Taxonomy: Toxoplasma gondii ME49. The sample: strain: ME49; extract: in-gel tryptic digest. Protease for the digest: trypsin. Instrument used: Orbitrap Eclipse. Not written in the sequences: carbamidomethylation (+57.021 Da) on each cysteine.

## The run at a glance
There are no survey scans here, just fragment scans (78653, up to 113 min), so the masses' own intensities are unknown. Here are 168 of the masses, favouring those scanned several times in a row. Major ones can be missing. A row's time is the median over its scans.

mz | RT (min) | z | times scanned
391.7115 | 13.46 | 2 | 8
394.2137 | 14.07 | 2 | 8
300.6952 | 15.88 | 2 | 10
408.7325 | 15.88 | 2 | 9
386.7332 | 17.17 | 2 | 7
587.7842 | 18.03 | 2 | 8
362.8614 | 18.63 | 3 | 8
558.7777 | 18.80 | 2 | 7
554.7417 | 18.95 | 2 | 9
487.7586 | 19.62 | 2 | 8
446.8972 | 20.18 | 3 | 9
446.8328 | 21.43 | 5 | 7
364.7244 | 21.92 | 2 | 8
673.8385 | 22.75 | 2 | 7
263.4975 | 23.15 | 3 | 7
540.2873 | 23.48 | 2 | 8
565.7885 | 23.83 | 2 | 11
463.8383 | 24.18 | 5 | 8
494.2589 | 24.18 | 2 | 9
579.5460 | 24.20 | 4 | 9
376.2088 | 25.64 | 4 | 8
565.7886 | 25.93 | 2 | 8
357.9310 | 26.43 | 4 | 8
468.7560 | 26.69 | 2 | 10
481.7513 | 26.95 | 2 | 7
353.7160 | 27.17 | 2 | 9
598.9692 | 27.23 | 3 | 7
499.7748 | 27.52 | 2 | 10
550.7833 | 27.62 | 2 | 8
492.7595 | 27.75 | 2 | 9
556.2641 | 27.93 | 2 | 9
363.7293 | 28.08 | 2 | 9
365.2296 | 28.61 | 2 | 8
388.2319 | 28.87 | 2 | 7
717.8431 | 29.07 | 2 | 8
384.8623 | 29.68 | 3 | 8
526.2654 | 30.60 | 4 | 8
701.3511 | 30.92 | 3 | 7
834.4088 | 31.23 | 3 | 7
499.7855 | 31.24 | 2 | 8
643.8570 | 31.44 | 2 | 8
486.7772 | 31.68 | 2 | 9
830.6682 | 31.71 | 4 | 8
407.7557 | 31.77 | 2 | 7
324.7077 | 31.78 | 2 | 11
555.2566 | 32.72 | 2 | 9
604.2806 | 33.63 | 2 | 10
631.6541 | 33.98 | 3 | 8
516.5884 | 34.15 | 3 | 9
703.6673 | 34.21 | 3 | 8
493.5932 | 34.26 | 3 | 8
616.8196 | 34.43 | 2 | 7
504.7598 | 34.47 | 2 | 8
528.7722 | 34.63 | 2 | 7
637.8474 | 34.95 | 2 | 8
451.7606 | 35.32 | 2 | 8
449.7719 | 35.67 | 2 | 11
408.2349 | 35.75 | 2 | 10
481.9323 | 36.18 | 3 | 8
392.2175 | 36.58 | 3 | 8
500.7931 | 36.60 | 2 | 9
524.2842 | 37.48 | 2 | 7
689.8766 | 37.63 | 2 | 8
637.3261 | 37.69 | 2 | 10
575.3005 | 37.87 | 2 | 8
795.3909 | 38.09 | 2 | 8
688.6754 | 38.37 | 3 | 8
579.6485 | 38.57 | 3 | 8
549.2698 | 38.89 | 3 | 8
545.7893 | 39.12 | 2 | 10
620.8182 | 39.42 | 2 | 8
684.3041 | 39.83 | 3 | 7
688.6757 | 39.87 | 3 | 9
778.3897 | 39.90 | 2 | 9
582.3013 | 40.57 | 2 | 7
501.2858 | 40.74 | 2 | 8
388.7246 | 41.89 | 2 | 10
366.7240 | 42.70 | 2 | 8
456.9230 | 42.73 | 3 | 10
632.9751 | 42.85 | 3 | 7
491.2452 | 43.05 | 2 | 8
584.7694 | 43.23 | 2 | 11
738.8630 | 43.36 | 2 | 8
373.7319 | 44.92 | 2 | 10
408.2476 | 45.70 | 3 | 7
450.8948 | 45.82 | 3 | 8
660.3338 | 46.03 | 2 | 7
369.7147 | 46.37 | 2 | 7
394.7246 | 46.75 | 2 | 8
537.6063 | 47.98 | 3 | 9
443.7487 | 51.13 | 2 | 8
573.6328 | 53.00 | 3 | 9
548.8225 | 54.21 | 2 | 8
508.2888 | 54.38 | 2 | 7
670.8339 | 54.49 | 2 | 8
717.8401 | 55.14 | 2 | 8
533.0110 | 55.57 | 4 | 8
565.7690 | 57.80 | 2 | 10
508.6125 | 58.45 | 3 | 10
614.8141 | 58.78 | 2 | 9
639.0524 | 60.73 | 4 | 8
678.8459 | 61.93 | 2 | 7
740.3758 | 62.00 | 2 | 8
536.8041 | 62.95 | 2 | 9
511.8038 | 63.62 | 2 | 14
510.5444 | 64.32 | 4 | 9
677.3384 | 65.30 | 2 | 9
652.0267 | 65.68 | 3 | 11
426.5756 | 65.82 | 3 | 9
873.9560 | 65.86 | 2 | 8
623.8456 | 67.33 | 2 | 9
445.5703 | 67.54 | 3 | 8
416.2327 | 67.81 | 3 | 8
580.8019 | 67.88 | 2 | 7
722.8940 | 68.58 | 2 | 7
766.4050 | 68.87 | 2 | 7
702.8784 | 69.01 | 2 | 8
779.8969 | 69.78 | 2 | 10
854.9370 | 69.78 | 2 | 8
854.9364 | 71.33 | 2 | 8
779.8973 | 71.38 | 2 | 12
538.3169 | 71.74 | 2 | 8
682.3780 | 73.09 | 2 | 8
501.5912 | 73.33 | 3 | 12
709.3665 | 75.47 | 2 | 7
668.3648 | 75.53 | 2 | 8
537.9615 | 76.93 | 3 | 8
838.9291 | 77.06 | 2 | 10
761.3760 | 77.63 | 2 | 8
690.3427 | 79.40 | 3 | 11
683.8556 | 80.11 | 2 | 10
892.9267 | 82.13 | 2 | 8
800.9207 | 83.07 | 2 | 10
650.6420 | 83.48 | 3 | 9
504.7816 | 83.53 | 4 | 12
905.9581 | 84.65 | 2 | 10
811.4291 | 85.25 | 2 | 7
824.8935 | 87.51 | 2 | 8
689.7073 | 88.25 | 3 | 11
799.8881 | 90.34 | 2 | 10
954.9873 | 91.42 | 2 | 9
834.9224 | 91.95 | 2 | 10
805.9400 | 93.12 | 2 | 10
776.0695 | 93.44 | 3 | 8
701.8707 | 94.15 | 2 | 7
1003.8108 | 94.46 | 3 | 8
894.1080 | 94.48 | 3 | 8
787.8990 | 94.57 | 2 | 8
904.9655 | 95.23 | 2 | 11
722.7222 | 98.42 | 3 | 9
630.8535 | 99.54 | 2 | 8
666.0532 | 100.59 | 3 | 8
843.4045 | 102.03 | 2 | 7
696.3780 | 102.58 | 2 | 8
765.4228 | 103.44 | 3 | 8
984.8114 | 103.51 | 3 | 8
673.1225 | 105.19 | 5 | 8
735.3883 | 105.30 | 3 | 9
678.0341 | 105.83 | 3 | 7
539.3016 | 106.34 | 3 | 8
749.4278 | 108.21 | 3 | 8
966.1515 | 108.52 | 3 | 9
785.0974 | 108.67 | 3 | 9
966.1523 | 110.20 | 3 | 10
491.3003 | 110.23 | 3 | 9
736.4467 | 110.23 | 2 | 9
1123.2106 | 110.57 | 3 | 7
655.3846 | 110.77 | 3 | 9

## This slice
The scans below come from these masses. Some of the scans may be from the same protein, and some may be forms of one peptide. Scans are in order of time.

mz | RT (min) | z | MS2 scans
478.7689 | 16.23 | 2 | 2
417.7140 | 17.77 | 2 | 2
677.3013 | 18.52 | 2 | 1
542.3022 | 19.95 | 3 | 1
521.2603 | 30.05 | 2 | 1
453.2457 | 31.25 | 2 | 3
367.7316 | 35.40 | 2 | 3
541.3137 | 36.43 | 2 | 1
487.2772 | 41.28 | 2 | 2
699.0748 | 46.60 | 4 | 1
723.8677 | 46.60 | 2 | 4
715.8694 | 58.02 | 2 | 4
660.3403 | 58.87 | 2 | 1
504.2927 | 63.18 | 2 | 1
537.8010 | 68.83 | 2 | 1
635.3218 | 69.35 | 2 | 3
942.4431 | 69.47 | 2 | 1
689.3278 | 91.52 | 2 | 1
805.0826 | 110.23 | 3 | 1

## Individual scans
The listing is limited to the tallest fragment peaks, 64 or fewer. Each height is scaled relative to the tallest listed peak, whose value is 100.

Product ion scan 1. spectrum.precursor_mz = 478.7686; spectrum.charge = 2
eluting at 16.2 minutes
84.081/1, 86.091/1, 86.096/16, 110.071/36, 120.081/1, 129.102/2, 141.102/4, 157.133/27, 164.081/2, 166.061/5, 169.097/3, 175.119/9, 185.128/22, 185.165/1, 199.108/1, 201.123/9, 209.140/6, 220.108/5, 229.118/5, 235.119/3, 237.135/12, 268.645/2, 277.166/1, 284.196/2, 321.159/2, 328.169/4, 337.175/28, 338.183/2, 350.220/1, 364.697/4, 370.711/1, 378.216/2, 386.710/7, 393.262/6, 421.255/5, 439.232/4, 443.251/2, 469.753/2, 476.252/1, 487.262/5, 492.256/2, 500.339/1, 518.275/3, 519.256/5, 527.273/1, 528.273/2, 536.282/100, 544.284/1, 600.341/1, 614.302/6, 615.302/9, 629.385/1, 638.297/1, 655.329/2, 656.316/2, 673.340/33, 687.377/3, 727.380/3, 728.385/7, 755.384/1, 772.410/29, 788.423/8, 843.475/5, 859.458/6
Explained peaks:
86.10: imm L/I
110.07: imm H
157.13: a2+
175.12: y1+
185.13: b2+
199.11: internal PT
209.14: internal VH-CO
235.12: internal HP
237.14: internal VH
268.65: y4++
284.20: b3+
321.16: y2-NH3+
328.17: y5-H2O++
337.18: y5++
338.18: y2+
350.22: internal IVH
386.71: y6++
393.26: a4+
421.26: b4+
439.23: y3+
443.25: y7++
518.28: y4-H2O+
519.26: y4-NH3+
536.28: y4+
655.33: y5-H2O+
656.32: y5-NH3+
673.34: y5+
755.38: y6-NH3+
772.41: y6+
Top candidate: AIVHPTYR
Confidence in the match: 0.99
Other possibilities: nothing close

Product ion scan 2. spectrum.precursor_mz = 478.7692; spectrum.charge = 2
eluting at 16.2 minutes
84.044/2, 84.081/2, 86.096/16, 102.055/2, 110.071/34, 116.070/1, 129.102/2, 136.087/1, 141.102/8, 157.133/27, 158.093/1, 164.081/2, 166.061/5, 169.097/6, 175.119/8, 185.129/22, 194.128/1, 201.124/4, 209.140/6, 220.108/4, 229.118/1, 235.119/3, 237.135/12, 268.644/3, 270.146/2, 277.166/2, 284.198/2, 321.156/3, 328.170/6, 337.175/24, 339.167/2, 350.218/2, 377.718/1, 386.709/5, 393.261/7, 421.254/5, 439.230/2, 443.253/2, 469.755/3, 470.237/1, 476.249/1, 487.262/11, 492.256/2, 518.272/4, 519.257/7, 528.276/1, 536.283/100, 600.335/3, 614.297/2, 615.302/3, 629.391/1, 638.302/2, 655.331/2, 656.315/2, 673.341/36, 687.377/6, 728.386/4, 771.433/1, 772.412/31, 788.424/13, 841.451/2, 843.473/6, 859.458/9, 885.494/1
Same precursor as scan 1 and at about the same time. Shared peaks include that scan's y3+, y4+, y4++, y5+, y5++, y6+, y6++ and y7++.
Explained peaks:
86.10: imm L/I
110.07: imm H
157.13: a2+
158.09: y1-NH3+
175.12: y1+
185.13: b2+
209.14: internal VH-CO
235.12: internal HP
237.14: internal VH
268.64: y4++
284.20: b3+
321.16: y2-NH3+
328.17: y5-H2O++
337.18: y5++
350.22: internal IVH
386.71: y6++
393.26: a4+
421.25: b4+
439.23: y3+
443.25: y7++
518.27: y4-H2O+
519.26: y4-NH3+
536.28: y4+
655.33: y5-H2O+
656.32: y5-NH3+
673.34: y5+
772.41: y6+
885.49: y7+
Top candidate: AIVHPTYR
Confidence in the match: 0.99
Other possibilities: nothing close

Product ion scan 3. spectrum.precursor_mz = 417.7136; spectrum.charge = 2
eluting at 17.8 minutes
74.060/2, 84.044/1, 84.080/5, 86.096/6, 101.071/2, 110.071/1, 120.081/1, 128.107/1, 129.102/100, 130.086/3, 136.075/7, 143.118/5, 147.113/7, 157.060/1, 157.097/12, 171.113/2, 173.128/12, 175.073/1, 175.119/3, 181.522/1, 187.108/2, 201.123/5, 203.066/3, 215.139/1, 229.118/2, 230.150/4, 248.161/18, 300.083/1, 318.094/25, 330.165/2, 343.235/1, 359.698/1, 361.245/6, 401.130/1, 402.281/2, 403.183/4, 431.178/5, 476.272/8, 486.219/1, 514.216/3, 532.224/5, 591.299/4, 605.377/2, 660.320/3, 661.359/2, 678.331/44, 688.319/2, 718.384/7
Explained peaks:
74.06: imm T
84.08: imm K-NH3
86.10: imm L/I
129.10: a2+
130.09: y1-NH3+
147.11: y1+
157.10: b2+
175.07: internal SD-CO
187.11: internal VS
201.12: internal DL-CO
203.07: internal SD
215.14: internal LT
229.12: internal DL
230.15: y2-H2O+
248.16: y2+
300.08: internal SDD-H2O
318.09: internal SDD
330.17: internal DLT
343.24: y3-H2O+
361.25: y3+
431.18: internal SDDL
476.27: y4+
591.30: y5+
660.32: y6-H2O+
678.33: y6+
688.32: b7+
Top candidate: GVSDDLTK
Confidence in the match: 0.99
Other possibilities: nothing close

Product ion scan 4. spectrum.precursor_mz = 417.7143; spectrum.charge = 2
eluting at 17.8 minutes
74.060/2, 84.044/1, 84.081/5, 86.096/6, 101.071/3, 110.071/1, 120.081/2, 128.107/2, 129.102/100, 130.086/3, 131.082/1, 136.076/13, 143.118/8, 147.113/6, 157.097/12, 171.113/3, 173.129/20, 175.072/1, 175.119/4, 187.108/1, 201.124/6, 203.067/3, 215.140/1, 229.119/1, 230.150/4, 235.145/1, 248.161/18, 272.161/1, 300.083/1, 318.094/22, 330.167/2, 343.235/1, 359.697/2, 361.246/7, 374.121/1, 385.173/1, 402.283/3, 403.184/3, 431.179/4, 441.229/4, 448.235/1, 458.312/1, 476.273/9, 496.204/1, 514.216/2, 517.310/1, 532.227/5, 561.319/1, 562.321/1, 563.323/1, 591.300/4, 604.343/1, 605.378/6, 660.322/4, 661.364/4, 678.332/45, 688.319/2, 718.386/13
Same precursor as scan 3 and at about the same time. The peaks in common include that scan's b2+, b7+, y1+, y2+, y3+, y4+, y5+ and y6+.
Explained peaks:
74.06: imm T
84.08: imm K-NH3
86.10: imm L/I
129.10: a2+
130.09: y1-NH3+
147.11: y1+
157.10: b2+
175.07: internal SD-CO
187.11: internal VS
203.07: internal SD
215.14: internal LT
229.12: internal DL
230.15: y2-H2O+
248.16: y2+
300.08: internal SDD-H2O
318.09: internal SDD
330.17: internal DLT
343.24: y3-H2O+
361.25: y3+
431.18: internal SDDL
476.27: y4+
591.30: y5+
660.32: y6-H2O+
678.33: y6+
688.32: b7+
Top candidate: GVSDDLTK
Confidence in the match: 0.99
Other possibilities: nothing close
Apparently also in the isolation window: TVAVYGGSDVKR, charge 3, m/z 417.89; its peaks: y1+ 175.12, b2+ 201.12, b3+ 272.16, y3+ 402.28, y4+ 517.31, y5+ 604.34, y6+ 661.36, y7+ 718.39

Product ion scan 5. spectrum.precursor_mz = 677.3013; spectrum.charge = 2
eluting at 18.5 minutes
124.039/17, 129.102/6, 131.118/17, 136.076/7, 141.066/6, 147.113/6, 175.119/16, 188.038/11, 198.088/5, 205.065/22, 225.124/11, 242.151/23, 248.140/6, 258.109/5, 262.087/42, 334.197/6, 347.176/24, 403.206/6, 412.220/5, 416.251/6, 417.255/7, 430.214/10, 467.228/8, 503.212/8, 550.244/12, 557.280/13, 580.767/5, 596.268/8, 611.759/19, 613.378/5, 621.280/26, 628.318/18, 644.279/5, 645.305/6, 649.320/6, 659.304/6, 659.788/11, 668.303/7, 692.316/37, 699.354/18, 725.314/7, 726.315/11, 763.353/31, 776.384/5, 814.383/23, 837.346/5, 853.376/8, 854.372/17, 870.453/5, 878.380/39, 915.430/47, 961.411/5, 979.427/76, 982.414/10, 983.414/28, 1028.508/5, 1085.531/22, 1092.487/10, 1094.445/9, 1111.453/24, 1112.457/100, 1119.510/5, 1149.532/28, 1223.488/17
Explained peaks:
141.07: b2-CH4SO+
175.12: y1+
198.09: b3-CH4SO+
205.07: b2+
258.11: internal DAA
262.09: b3+
403.21: y4+
412.22: b5-CH4SO+
550.24: y5+
557.28: y6-CH4SO+
621.28: y6+
628.32: y7-CH4SO+
645.31: prec-CH4SO++
692.32: y7+
699.35: y8-CH4SO+
763.35: y8+
814.38: y9-CH4SO+
878.38: y9+
915.43: y10-CH4SO+
961.41: y10-H2O+
979.43: y10+
1028.51: y11-CH4SO+
1085.53: y12-CH4SO+
1149.53: y12+
Top candidate: GM(ox)GLTDAAAM(ox)NGGR
Confidence in the match: 0.99
Other possibilities: nothing close
Apparently also in the isolation window: LQEEQEEYER, charge 2, m/z 676.80; its peaks: b2+ 242.15, y3+ 467.23, y4+ 596.27, y5+ 725.31, y6+ 853.38, y7+ 982.41, y8+ 1111.45

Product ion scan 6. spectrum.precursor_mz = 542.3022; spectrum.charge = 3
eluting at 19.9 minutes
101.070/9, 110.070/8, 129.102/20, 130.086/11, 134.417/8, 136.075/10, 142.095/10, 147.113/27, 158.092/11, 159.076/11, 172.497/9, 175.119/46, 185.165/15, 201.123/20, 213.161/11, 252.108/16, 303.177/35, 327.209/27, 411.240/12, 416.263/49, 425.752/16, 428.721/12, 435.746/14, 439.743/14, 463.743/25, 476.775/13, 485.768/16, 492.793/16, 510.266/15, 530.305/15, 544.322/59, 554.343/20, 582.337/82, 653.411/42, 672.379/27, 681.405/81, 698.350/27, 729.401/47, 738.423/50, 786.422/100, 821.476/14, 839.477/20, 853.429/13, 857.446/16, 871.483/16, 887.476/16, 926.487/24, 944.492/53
Explained peaks:
101.07: imm Q
129.10: a2+
158.09: y1-NH3+
159.08: internal GT
175.12: y1+
303.18: y2+
411.24: b9-H2O++
416.26: y3+
439.74: b10-H2O++
463.74: y9-H2O++
544.32: y4+
554.34: a6+
582.34: b6+
653.41: a7+
672.38: y5+
681.41: b7+
729.40: y6+
738.42: b8+
786.42: y7+
839.48: b9+
887.48: y8+
926.49: y9-H2O+
944.49: y9+
Top candidate: VGRPTAVGTGGQQLQR
Confidence in the match: 0.90
Other possibilities: nothing close

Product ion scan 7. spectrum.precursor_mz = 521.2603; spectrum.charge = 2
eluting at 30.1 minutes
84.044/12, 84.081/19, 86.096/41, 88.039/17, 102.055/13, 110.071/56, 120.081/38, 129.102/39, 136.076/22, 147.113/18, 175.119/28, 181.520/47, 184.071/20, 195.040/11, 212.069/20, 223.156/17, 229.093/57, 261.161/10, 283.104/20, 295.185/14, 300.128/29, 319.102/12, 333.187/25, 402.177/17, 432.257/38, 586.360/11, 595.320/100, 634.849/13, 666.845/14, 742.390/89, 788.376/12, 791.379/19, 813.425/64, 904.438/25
Explained peaks:
120.08: imm F
136.08: imm Y
175.12: y1+
212.07: b2-NH3+
229.09: b2+
283.10: b3-NH3+
300.13: b3+
333.19: y3+
432.26: y4+
595.32: y5+
742.39: y6+
813.43: y7+
Top candidate: NNAFYVASR
Confidence in the match: 0.99
Other possibilities: nothing close

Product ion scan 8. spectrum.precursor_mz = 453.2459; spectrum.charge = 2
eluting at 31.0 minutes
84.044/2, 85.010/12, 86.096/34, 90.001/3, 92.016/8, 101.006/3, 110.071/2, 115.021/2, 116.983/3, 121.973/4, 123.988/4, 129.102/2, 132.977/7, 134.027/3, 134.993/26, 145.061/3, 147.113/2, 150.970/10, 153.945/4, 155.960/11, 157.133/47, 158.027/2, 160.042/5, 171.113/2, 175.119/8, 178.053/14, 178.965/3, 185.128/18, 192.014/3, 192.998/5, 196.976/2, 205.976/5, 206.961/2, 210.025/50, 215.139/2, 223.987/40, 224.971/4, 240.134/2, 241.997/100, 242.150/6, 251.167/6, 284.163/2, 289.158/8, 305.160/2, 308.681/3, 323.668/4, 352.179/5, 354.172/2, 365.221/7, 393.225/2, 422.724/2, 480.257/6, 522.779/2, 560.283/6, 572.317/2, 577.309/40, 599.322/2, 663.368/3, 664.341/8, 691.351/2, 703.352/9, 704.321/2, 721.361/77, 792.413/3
Explained peaks:
86.10: imm L/I
145.06: internal GS
157.13: a2+
171.11: internal LG
175.12: y1+
185.13: b2+
242.15: b3+
289.16: y5++
305.16: y2-NH3+
323.67: y6-H2O++
352.18: y7-H2O++
393.23: y3+
480.26: y4+
560.28: y5-NH3+
577.31: y5+
664.34: y6+
703.35: y7-H2O+
721.36: y7+
Top candidate: ALGSPSAFR
Confidence in the match: 0.99
Other possibilities: nothing close

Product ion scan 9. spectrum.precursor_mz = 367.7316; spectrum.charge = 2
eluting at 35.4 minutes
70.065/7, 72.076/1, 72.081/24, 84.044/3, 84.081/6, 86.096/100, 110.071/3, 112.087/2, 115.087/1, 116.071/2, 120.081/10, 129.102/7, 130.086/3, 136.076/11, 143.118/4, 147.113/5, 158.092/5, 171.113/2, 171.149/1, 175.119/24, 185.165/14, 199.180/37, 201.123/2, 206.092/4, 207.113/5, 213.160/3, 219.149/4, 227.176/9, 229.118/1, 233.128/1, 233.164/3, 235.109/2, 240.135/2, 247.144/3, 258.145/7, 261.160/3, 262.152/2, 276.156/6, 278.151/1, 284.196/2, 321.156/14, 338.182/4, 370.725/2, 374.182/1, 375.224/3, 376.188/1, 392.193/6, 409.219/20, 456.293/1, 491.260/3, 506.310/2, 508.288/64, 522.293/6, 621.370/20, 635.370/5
Explained peaks: none
Top candidate: unknown

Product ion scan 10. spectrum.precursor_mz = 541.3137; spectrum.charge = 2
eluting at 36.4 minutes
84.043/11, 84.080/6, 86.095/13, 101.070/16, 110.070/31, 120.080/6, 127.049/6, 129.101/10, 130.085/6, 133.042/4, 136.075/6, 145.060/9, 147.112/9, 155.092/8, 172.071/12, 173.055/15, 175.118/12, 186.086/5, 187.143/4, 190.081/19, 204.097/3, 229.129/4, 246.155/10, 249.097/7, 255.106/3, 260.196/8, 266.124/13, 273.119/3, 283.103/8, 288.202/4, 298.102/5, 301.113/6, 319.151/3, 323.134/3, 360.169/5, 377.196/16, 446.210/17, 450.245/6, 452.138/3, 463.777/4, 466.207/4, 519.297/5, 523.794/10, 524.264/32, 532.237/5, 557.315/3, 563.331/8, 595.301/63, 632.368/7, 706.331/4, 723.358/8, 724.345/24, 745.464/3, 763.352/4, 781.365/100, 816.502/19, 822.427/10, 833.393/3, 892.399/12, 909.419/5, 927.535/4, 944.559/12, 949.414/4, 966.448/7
Explained peaks:
84.04: imm Q-NH3
84.08: imm K-NH3
86.10: imm L/I
101.07: imm Q
110.07: imm H
129.10: y1-H2O+
130.09: y1-NH3+
133.04: imm C(cam)
147.11: y1+
249.10: b2-NH3+
260.20: y2+
266.12: b2+
319.15: b3-H2O+
450.25: b4+
519.30: y4+
563.33: b5+
706.33: b6-NH3+
723.36: b6+
745.46: y6+
816.50: y7+
822.43: b7+
927.54: y8-NH3+
944.56: y8+
Top candidate: HQAIICVLK
Confidence in the match: 0.99
Other possibilities: nothing close

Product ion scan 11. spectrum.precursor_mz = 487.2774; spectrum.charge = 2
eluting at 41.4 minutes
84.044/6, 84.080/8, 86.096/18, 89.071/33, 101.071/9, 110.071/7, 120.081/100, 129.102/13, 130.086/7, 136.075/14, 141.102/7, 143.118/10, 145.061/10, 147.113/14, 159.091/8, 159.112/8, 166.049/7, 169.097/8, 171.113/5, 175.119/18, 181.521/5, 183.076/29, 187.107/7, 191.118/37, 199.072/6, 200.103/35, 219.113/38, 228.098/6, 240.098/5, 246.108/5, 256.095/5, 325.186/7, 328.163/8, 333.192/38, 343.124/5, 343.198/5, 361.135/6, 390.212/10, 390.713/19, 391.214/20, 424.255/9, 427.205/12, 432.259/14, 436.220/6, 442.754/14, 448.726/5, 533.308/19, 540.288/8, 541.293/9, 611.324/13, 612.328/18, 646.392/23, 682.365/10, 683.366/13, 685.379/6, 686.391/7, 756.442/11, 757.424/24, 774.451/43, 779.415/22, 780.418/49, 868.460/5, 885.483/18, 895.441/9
Explained peaks:
84.04: imm Q-NH3
84.08: imm K-NH3
86.10: imm L/I
101.07: imm Q
129.10: y1-H2O+
130.09: y1-NH3+
147.11: y1+
159.09: imm W
183.08: b2-NH3+
200.10: b2+
325.19: internal QLT-H2O
328.16: b3+
333.19: y2+
343.20: internal QLT
432.26: y3+
442.75: y7-H2O++
533.31: y4+
646.39: y5+
756.44: y6-H2O+
757.42: y6-NH3+
774.45: y6+
885.48: y7-NH3+
Top candidate: AQQLTVWK
Confidence in the match: 0.99
Other possibilities: nothing close
Apparently also in the isolation window: FAVSGTDPAALHDR, charge 3, m/z 486.24; its peaks: y1+ 175.12, b2+ 219.11, y3+ 427.21, y4+ 540.29, y5+ 611.32, y6+ 682.37, y7+ 779.42

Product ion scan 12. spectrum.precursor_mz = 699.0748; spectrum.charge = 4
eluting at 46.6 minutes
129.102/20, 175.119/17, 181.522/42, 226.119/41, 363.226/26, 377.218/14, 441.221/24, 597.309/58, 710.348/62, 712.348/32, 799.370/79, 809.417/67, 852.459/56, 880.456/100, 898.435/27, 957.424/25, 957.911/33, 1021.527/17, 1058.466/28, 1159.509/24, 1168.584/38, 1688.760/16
Explained peaks:
175.12: y1+
226.12: internal PQ
441.22: y3+
597.31: y5+
710.35: b6+
712.35: y6+
799.37: y7+
809.42: b7+
852.46: a8+
880.46: b8+
898.44: y8+
957.42: y17++
1058.47: y9+
1159.51: y10+
Top candidate: ERPPTEVAPQVDGEETCVSDGVHER
Confidence in the match: 0.90
Other possibilities: nothing close

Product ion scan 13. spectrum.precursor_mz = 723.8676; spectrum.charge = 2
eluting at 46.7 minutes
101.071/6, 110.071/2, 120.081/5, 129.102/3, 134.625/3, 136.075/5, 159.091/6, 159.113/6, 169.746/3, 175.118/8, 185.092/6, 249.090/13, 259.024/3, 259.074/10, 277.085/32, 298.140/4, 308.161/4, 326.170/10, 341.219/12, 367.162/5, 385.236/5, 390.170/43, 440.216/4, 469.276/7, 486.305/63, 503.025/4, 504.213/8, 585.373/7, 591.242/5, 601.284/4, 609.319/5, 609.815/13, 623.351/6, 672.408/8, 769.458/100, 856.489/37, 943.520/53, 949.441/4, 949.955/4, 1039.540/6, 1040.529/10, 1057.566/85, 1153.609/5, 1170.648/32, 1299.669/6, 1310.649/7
Explained peaks:
175.12: y1+
185.09: internal SP
249.09: a2+
259.07: b2-H2O+
277.09: b2+
326.17: b3-CH4SO+
385.24: y7++
390.17: b3+
440.22: b4-CH4SO+
469.28: y4-NH3+
486.31: y4+
504.21: b4+
585.37: y5+
591.24: b5+
672.41: y6+
769.46: y7+
856.49: y8+
943.52: y9+
1040.53: y10-NH3+
1057.57: y10+
1170.65: y11+
Top candidate: M(ox)ELNSSPSVPLTR
Confidence in the match: 0.99
Other possibilities: nothing close

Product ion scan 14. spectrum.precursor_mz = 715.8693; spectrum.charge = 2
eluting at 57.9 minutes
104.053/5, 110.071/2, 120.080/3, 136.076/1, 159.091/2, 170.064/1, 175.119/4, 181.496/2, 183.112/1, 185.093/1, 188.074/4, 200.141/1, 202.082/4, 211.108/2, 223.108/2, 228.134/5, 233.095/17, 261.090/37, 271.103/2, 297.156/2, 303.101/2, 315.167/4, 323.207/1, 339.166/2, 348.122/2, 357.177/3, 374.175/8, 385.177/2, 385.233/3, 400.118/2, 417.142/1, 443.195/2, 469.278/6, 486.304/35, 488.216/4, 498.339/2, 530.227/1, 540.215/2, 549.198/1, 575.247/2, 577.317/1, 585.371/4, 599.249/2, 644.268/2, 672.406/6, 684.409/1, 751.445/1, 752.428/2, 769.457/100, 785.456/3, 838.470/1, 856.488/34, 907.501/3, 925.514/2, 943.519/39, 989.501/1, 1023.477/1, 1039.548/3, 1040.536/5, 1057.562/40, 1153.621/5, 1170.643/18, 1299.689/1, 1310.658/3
Against scan 13, the neutral mass is about 16.00 Da lighter. Recurring here: scan 13's y5+, y6+, y7+, y7++, y8+, y9+, y10+ and y11+. Shifted by that mass: scan 13's b2+ to 261.09, b3+ to 374.18, b4+ to 488.22, b5+ to 575.25.
Explained peaks:
104.05: imm M
175.12: y1+
185.09: internal SP
200.14: internal LN-CO
202.08: internal NS
228.13: internal LN
233.10: a2+
261.09: b2+
297.16: internal LNS-H2O
315.17: internal LNS
339.17: internal ELN-H2O
357.18: internal ELN
374.18: b3+
385.23: y7++
469.28: y4-NH3+
486.30: y4+
488.22: b4+
575.25: b5+
577.32: y11-NH3++
585.37: y5+
644.27: b6-H2O+
672.41: y6+
751.45: y7-H2O+
752.43: y7-NH3+
769.46: y7+
838.47: y8-H2O+
856.49: y8+
925.51: y9-H2O+
943.52: y9+
1039.55: y10-H2O+
1040.54: y10-NH3+
1057.56: y10+
1153.62: y11-NH3+
1170.64: y11+
1299.69: y12+
Top candidate: MELNSSPSVPLTR
Confidence in the match: 0.99
Other possibilities: nothing close

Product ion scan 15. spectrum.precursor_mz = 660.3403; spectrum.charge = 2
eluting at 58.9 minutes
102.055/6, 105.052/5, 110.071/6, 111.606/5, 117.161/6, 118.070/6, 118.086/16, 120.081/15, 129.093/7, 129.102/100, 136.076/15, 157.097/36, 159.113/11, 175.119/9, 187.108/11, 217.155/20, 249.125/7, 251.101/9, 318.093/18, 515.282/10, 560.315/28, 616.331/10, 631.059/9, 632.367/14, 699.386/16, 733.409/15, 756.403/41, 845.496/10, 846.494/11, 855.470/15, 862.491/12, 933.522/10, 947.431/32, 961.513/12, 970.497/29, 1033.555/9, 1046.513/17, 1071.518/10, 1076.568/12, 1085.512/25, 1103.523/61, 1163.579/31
Relative to scan 4, this peptide measures about 485.25 Da heavier. Recurring here: that scan's b2+. Shifted by that mass: that scan's y1+ to 632.37 (y6+ here), y2+ to 733.41 (y7+ here), y3+ to 846.49 (y8+ here), y4+ to 961.51 (y9+ here), y6+ to 1163.58 (y11+ here).
Explained peaks:
102.06: imm E
118.09: y1+
129.10: a2+
157.10: b2+
159.11: internal VS-CO
187.11: internal VS
217.16: y2+
318.09: internal SDD
632.37: y6+
733.41: y7+
846.49: y8+
961.51: y9+
1085.51: b11-H2O+
1103.52: b11+
1163.58: y11+
Top candidate: GVSDDLTKGTEVV
Confidence in the match: 0.99
Other possibilities: nothing close

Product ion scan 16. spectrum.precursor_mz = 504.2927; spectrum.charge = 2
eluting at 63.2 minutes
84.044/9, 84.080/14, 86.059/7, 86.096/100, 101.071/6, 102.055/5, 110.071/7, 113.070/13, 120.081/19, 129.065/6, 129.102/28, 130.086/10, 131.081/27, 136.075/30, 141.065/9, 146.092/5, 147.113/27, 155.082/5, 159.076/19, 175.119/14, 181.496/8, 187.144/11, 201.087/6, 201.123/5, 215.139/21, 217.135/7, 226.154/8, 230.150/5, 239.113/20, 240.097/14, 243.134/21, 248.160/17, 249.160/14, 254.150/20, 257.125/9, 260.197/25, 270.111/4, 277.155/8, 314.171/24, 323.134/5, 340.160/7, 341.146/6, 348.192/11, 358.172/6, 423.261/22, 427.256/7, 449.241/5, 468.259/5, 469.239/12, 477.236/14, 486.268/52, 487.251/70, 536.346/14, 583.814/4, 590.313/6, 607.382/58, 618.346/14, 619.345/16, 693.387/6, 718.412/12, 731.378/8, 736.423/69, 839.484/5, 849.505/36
Explained peaks:
84.04: imm E-H2O
84.08: imm K-NH3
86.10: imm L/I
102.06: imm E
129.10: y1-H2O+
130.09: y1-NH3+
131.08: a2+
136.08: imm Y
141.07: b2-H2O+
147.11: y1+
159.08: b2+
187.14: internal TL-CO
201.09: internal EA
215.14: internal TL
243.13: internal LE
249.16: internal LY-CO
254.15: b3-H2O+
260.20: y2+
277.16: internal LY
314.17: internal LEA
348.19: internal ALY
423.26: y3+
427.26: internal LEAL
477.24: internal EALY
536.35: y4+
607.38: y5+
718.41: y6-H2O+
736.42: y6+
849.51: y7+
Top candidate: GTLEALYLK
Confidence in the match: 0.99
Other possibilities: nothing close

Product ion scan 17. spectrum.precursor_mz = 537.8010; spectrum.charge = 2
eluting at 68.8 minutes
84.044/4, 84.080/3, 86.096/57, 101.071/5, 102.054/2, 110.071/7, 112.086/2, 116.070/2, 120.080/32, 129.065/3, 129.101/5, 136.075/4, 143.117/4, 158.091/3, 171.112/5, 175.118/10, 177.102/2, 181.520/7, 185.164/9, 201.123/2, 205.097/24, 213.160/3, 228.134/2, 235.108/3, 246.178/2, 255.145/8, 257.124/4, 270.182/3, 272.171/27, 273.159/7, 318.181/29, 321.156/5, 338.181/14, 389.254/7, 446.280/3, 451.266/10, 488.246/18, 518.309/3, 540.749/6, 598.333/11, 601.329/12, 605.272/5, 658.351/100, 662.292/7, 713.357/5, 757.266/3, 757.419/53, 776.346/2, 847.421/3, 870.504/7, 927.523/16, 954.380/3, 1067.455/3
Explained peaks:
84.04: imm E-H2O
86.10: imm L/I
102.05: imm E
112.09: imm R-NH3
120.08: imm F
143.12: internal GL-CO
158.09: y1-NH3+
171.11: internal GL
175.12: y1+
177.10: a2+
185.16: internal LV-CO
201.12: internal LS
205.10: b2+
213.16: internal LV
255.15: y2-NH3+
270.18: internal GLV
272.17: y2+
318.18: b3+
488.25: y4+
601.33: y5+
658.35: y6+
757.42: y7+
870.50: y8+
927.52: y9+
Top candidate: FGLVGLSEPR
Confidence in the match: 0.99
Other possibilities: nothing close
Apparently also in the isolation window: AGQLSSHHFDENLDFIYR, charge 4, m/z 538.01; its peaks: b2+ 129.07, b3+ 257.12, y2+ 338.18, y3+ 451.27, y4+ 598.33, y5+ 713.36

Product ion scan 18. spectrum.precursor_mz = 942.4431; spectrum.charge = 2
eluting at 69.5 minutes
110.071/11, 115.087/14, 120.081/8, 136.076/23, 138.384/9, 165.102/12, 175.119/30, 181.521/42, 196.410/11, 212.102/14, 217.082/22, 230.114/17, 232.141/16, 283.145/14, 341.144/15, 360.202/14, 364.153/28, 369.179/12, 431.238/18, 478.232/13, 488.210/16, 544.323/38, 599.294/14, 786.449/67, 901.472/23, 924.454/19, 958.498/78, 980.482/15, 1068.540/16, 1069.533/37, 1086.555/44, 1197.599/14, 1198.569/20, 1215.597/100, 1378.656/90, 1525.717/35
Explained peaks:
115.09: a2+
120.08: imm F
136.08: imm Y
175.12: y1+
212.10: b3-H2O+
217.08: internal SE
230.11: b3+
232.14: y2+
341.14: b4-H2O+
360.20: y3+
364.15: internal SEF
431.24: y4+
488.21: b5-H2O+
544.32: y5+
599.29: y11-H2O++
786.45: y7+
901.47: y8+
958.50: y9+
1068.54: y10-H2O+
1069.53: y10-NH3+
1086.56: y10+
1197.60: y11-H2O+
1198.57: y11-NH3+
1215.60: y11+
1378.66: y12+
1525.72: y13+
Top candidate: AASEFYEQGDLELAQGR
Confidence in the match: 0.99
Other possibilities: nothing close

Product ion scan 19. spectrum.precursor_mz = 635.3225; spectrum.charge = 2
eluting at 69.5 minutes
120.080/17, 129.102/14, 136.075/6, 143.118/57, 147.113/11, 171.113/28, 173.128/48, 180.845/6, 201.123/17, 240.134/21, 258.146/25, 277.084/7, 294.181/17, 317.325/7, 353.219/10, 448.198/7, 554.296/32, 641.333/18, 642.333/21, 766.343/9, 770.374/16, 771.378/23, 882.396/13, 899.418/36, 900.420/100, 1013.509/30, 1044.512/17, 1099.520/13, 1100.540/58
Explained peaks:
120.08: imm F
129.10: y1-H2O+
136.08: imm Y
143.12: a2+
147.11: y1+
171.11: b2+
173.13: internal LS-CO
201.12: internal LS
240.13: b3-H2O+
258.15: b3+
294.18: y2+
353.22: b4-H2O+
554.30: y4+
641.33: y5+
770.37: y6+
882.40: y7-NH3+
899.42: y7+
1099.52: y9+
Top candidate: GLSIEESPYFK
Confidence in the match: 0.99
Other possibilities: nothing close

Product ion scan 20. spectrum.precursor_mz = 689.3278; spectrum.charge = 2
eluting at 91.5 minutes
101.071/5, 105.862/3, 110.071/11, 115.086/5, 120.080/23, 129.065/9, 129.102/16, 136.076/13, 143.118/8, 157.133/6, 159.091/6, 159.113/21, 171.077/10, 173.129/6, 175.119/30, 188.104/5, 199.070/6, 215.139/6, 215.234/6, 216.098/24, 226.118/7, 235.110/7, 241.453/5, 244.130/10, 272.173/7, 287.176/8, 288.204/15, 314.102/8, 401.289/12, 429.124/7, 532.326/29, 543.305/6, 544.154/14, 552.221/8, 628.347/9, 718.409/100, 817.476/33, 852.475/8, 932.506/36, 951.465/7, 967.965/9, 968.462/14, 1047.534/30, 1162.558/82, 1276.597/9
Explained peaks:
159.09: imm W
175.12: y1+
188.10: a2+
199.07: b2-NH3+
216.10: b2+
288.20: y2+
314.10: b3-NH3+
401.29: y3+
429.12: b4-NH3+
532.33: y4+
544.15: b5-NH3+
718.41: y5+
817.48: y6+
932.51: y7+
1047.53: y8+
1162.56: y9+
1276.60: y10+
Top candidate: TNDDDVWMLLR
Confidence in the match: 0.99
Other possibilities: nothing close

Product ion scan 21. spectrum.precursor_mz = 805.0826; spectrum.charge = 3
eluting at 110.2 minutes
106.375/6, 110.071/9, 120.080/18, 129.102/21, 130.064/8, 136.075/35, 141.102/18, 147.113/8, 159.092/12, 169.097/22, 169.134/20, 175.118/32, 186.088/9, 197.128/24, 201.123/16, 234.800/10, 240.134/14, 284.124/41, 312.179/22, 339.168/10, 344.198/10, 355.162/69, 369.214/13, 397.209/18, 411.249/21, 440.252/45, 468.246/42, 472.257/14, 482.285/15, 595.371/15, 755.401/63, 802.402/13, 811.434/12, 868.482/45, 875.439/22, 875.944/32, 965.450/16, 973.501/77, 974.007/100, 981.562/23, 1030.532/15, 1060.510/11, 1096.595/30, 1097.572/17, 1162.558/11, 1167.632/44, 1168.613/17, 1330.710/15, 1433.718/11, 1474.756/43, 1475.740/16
Explained peaks:
110.07: imm H
120.08: imm F
136.08: imm Y
141.10: a2+
169.10: b2+
169.13: internal PV-CO
175.12: y1+
186.09: internal QG
197.13: internal PV
240.13: b3+
284.12: internal PAD
312.18: y2+
344.20: internal PVF
355.16: b4+
397.21: internal PADI
411.25: y3+
440.25: a5+
468.25: b5+
472.26: internal PVFQ
482.29: y4+
595.37: y5+
755.40: y6+
811.43: b8+
868.48: y7+
875.44: y15++
875.94: y15++ 13C
973.50: y17++
974.01: y17++ 13C
981.56: y8+
1096.60: y9+
1167.63: y10+
1330.71: y11+
1474.76: y13+
Top candidate: APADIPVFQGSYADLLCLAVHR
Confidence in the match: 0.99
Other possibilities: nothing close

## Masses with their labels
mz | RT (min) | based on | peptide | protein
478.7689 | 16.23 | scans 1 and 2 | AIVHPTYR | GT1
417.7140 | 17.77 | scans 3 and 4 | GVSDDLTK | GT1
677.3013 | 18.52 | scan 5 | GM(ox)GLTDAAAM(ox)NGGR | GT1
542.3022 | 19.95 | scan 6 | VGRPTAVGTGGQQLQR | -
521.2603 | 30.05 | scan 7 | NNAFYVASR | Phosphodiesterase (A0A125YJG3)
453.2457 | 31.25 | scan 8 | ALGSPSAFR | GT1
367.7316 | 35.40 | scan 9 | unassigned | -
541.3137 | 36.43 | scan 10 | HQAIICVLK | Phosphodiesterase (A0A125YJG3)
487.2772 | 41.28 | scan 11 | AQQLTVWK | GT1
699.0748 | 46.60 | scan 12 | ERPPTEVAPQVDGEETCVSDGVHER | Phosphodiesterase (A0A125YJG3)
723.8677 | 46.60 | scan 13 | M(ox)ELNSSPSVPLTR | GT1
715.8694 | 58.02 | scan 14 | MELNSSPSVPLTR | GT1
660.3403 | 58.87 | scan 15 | GVSDDLTKGTEVV | GT1
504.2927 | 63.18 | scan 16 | GTLEALYLK | Phosphodiesterase (A0A125YJG3)
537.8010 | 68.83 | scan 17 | FGLVGLSEPR | Phosphodiesterase (A0A125YJG3)
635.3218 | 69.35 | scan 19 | GLSIEESPYFK | GT1
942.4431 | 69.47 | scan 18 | AASEFYEQGDLELAQGR | Phosphodiesterase (A0A125YJG3)
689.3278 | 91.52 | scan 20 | TNDDDVWMLLR | Phosphodiesterase (A0A125YJG3)
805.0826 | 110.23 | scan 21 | APADIPVFQGSYADLLCLAVHR | High-temperature-induced dauer-formation protein (S8EWH2)

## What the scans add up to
- Scans 1, 2, 3, 4, 5, 8, 11, 13, 14, 15 and 19: 8 peptides of Hexose transporter 1 (GT1, Q8MUM2). These scans cover residues 290-305, 495-505, 510-531 and 542-568 of its 568 residues.
- Scans 7, 10, 12, 16, 17, 18 and 20: 7 peptides of Phosphodiesterase (TGME49_241880, A0A125YJG3). These scans cover residues 47-56, 301-309, 912-920, 999-1009, 1034-1050, 1124-1132 and 1217-1241 of its 1281 residues.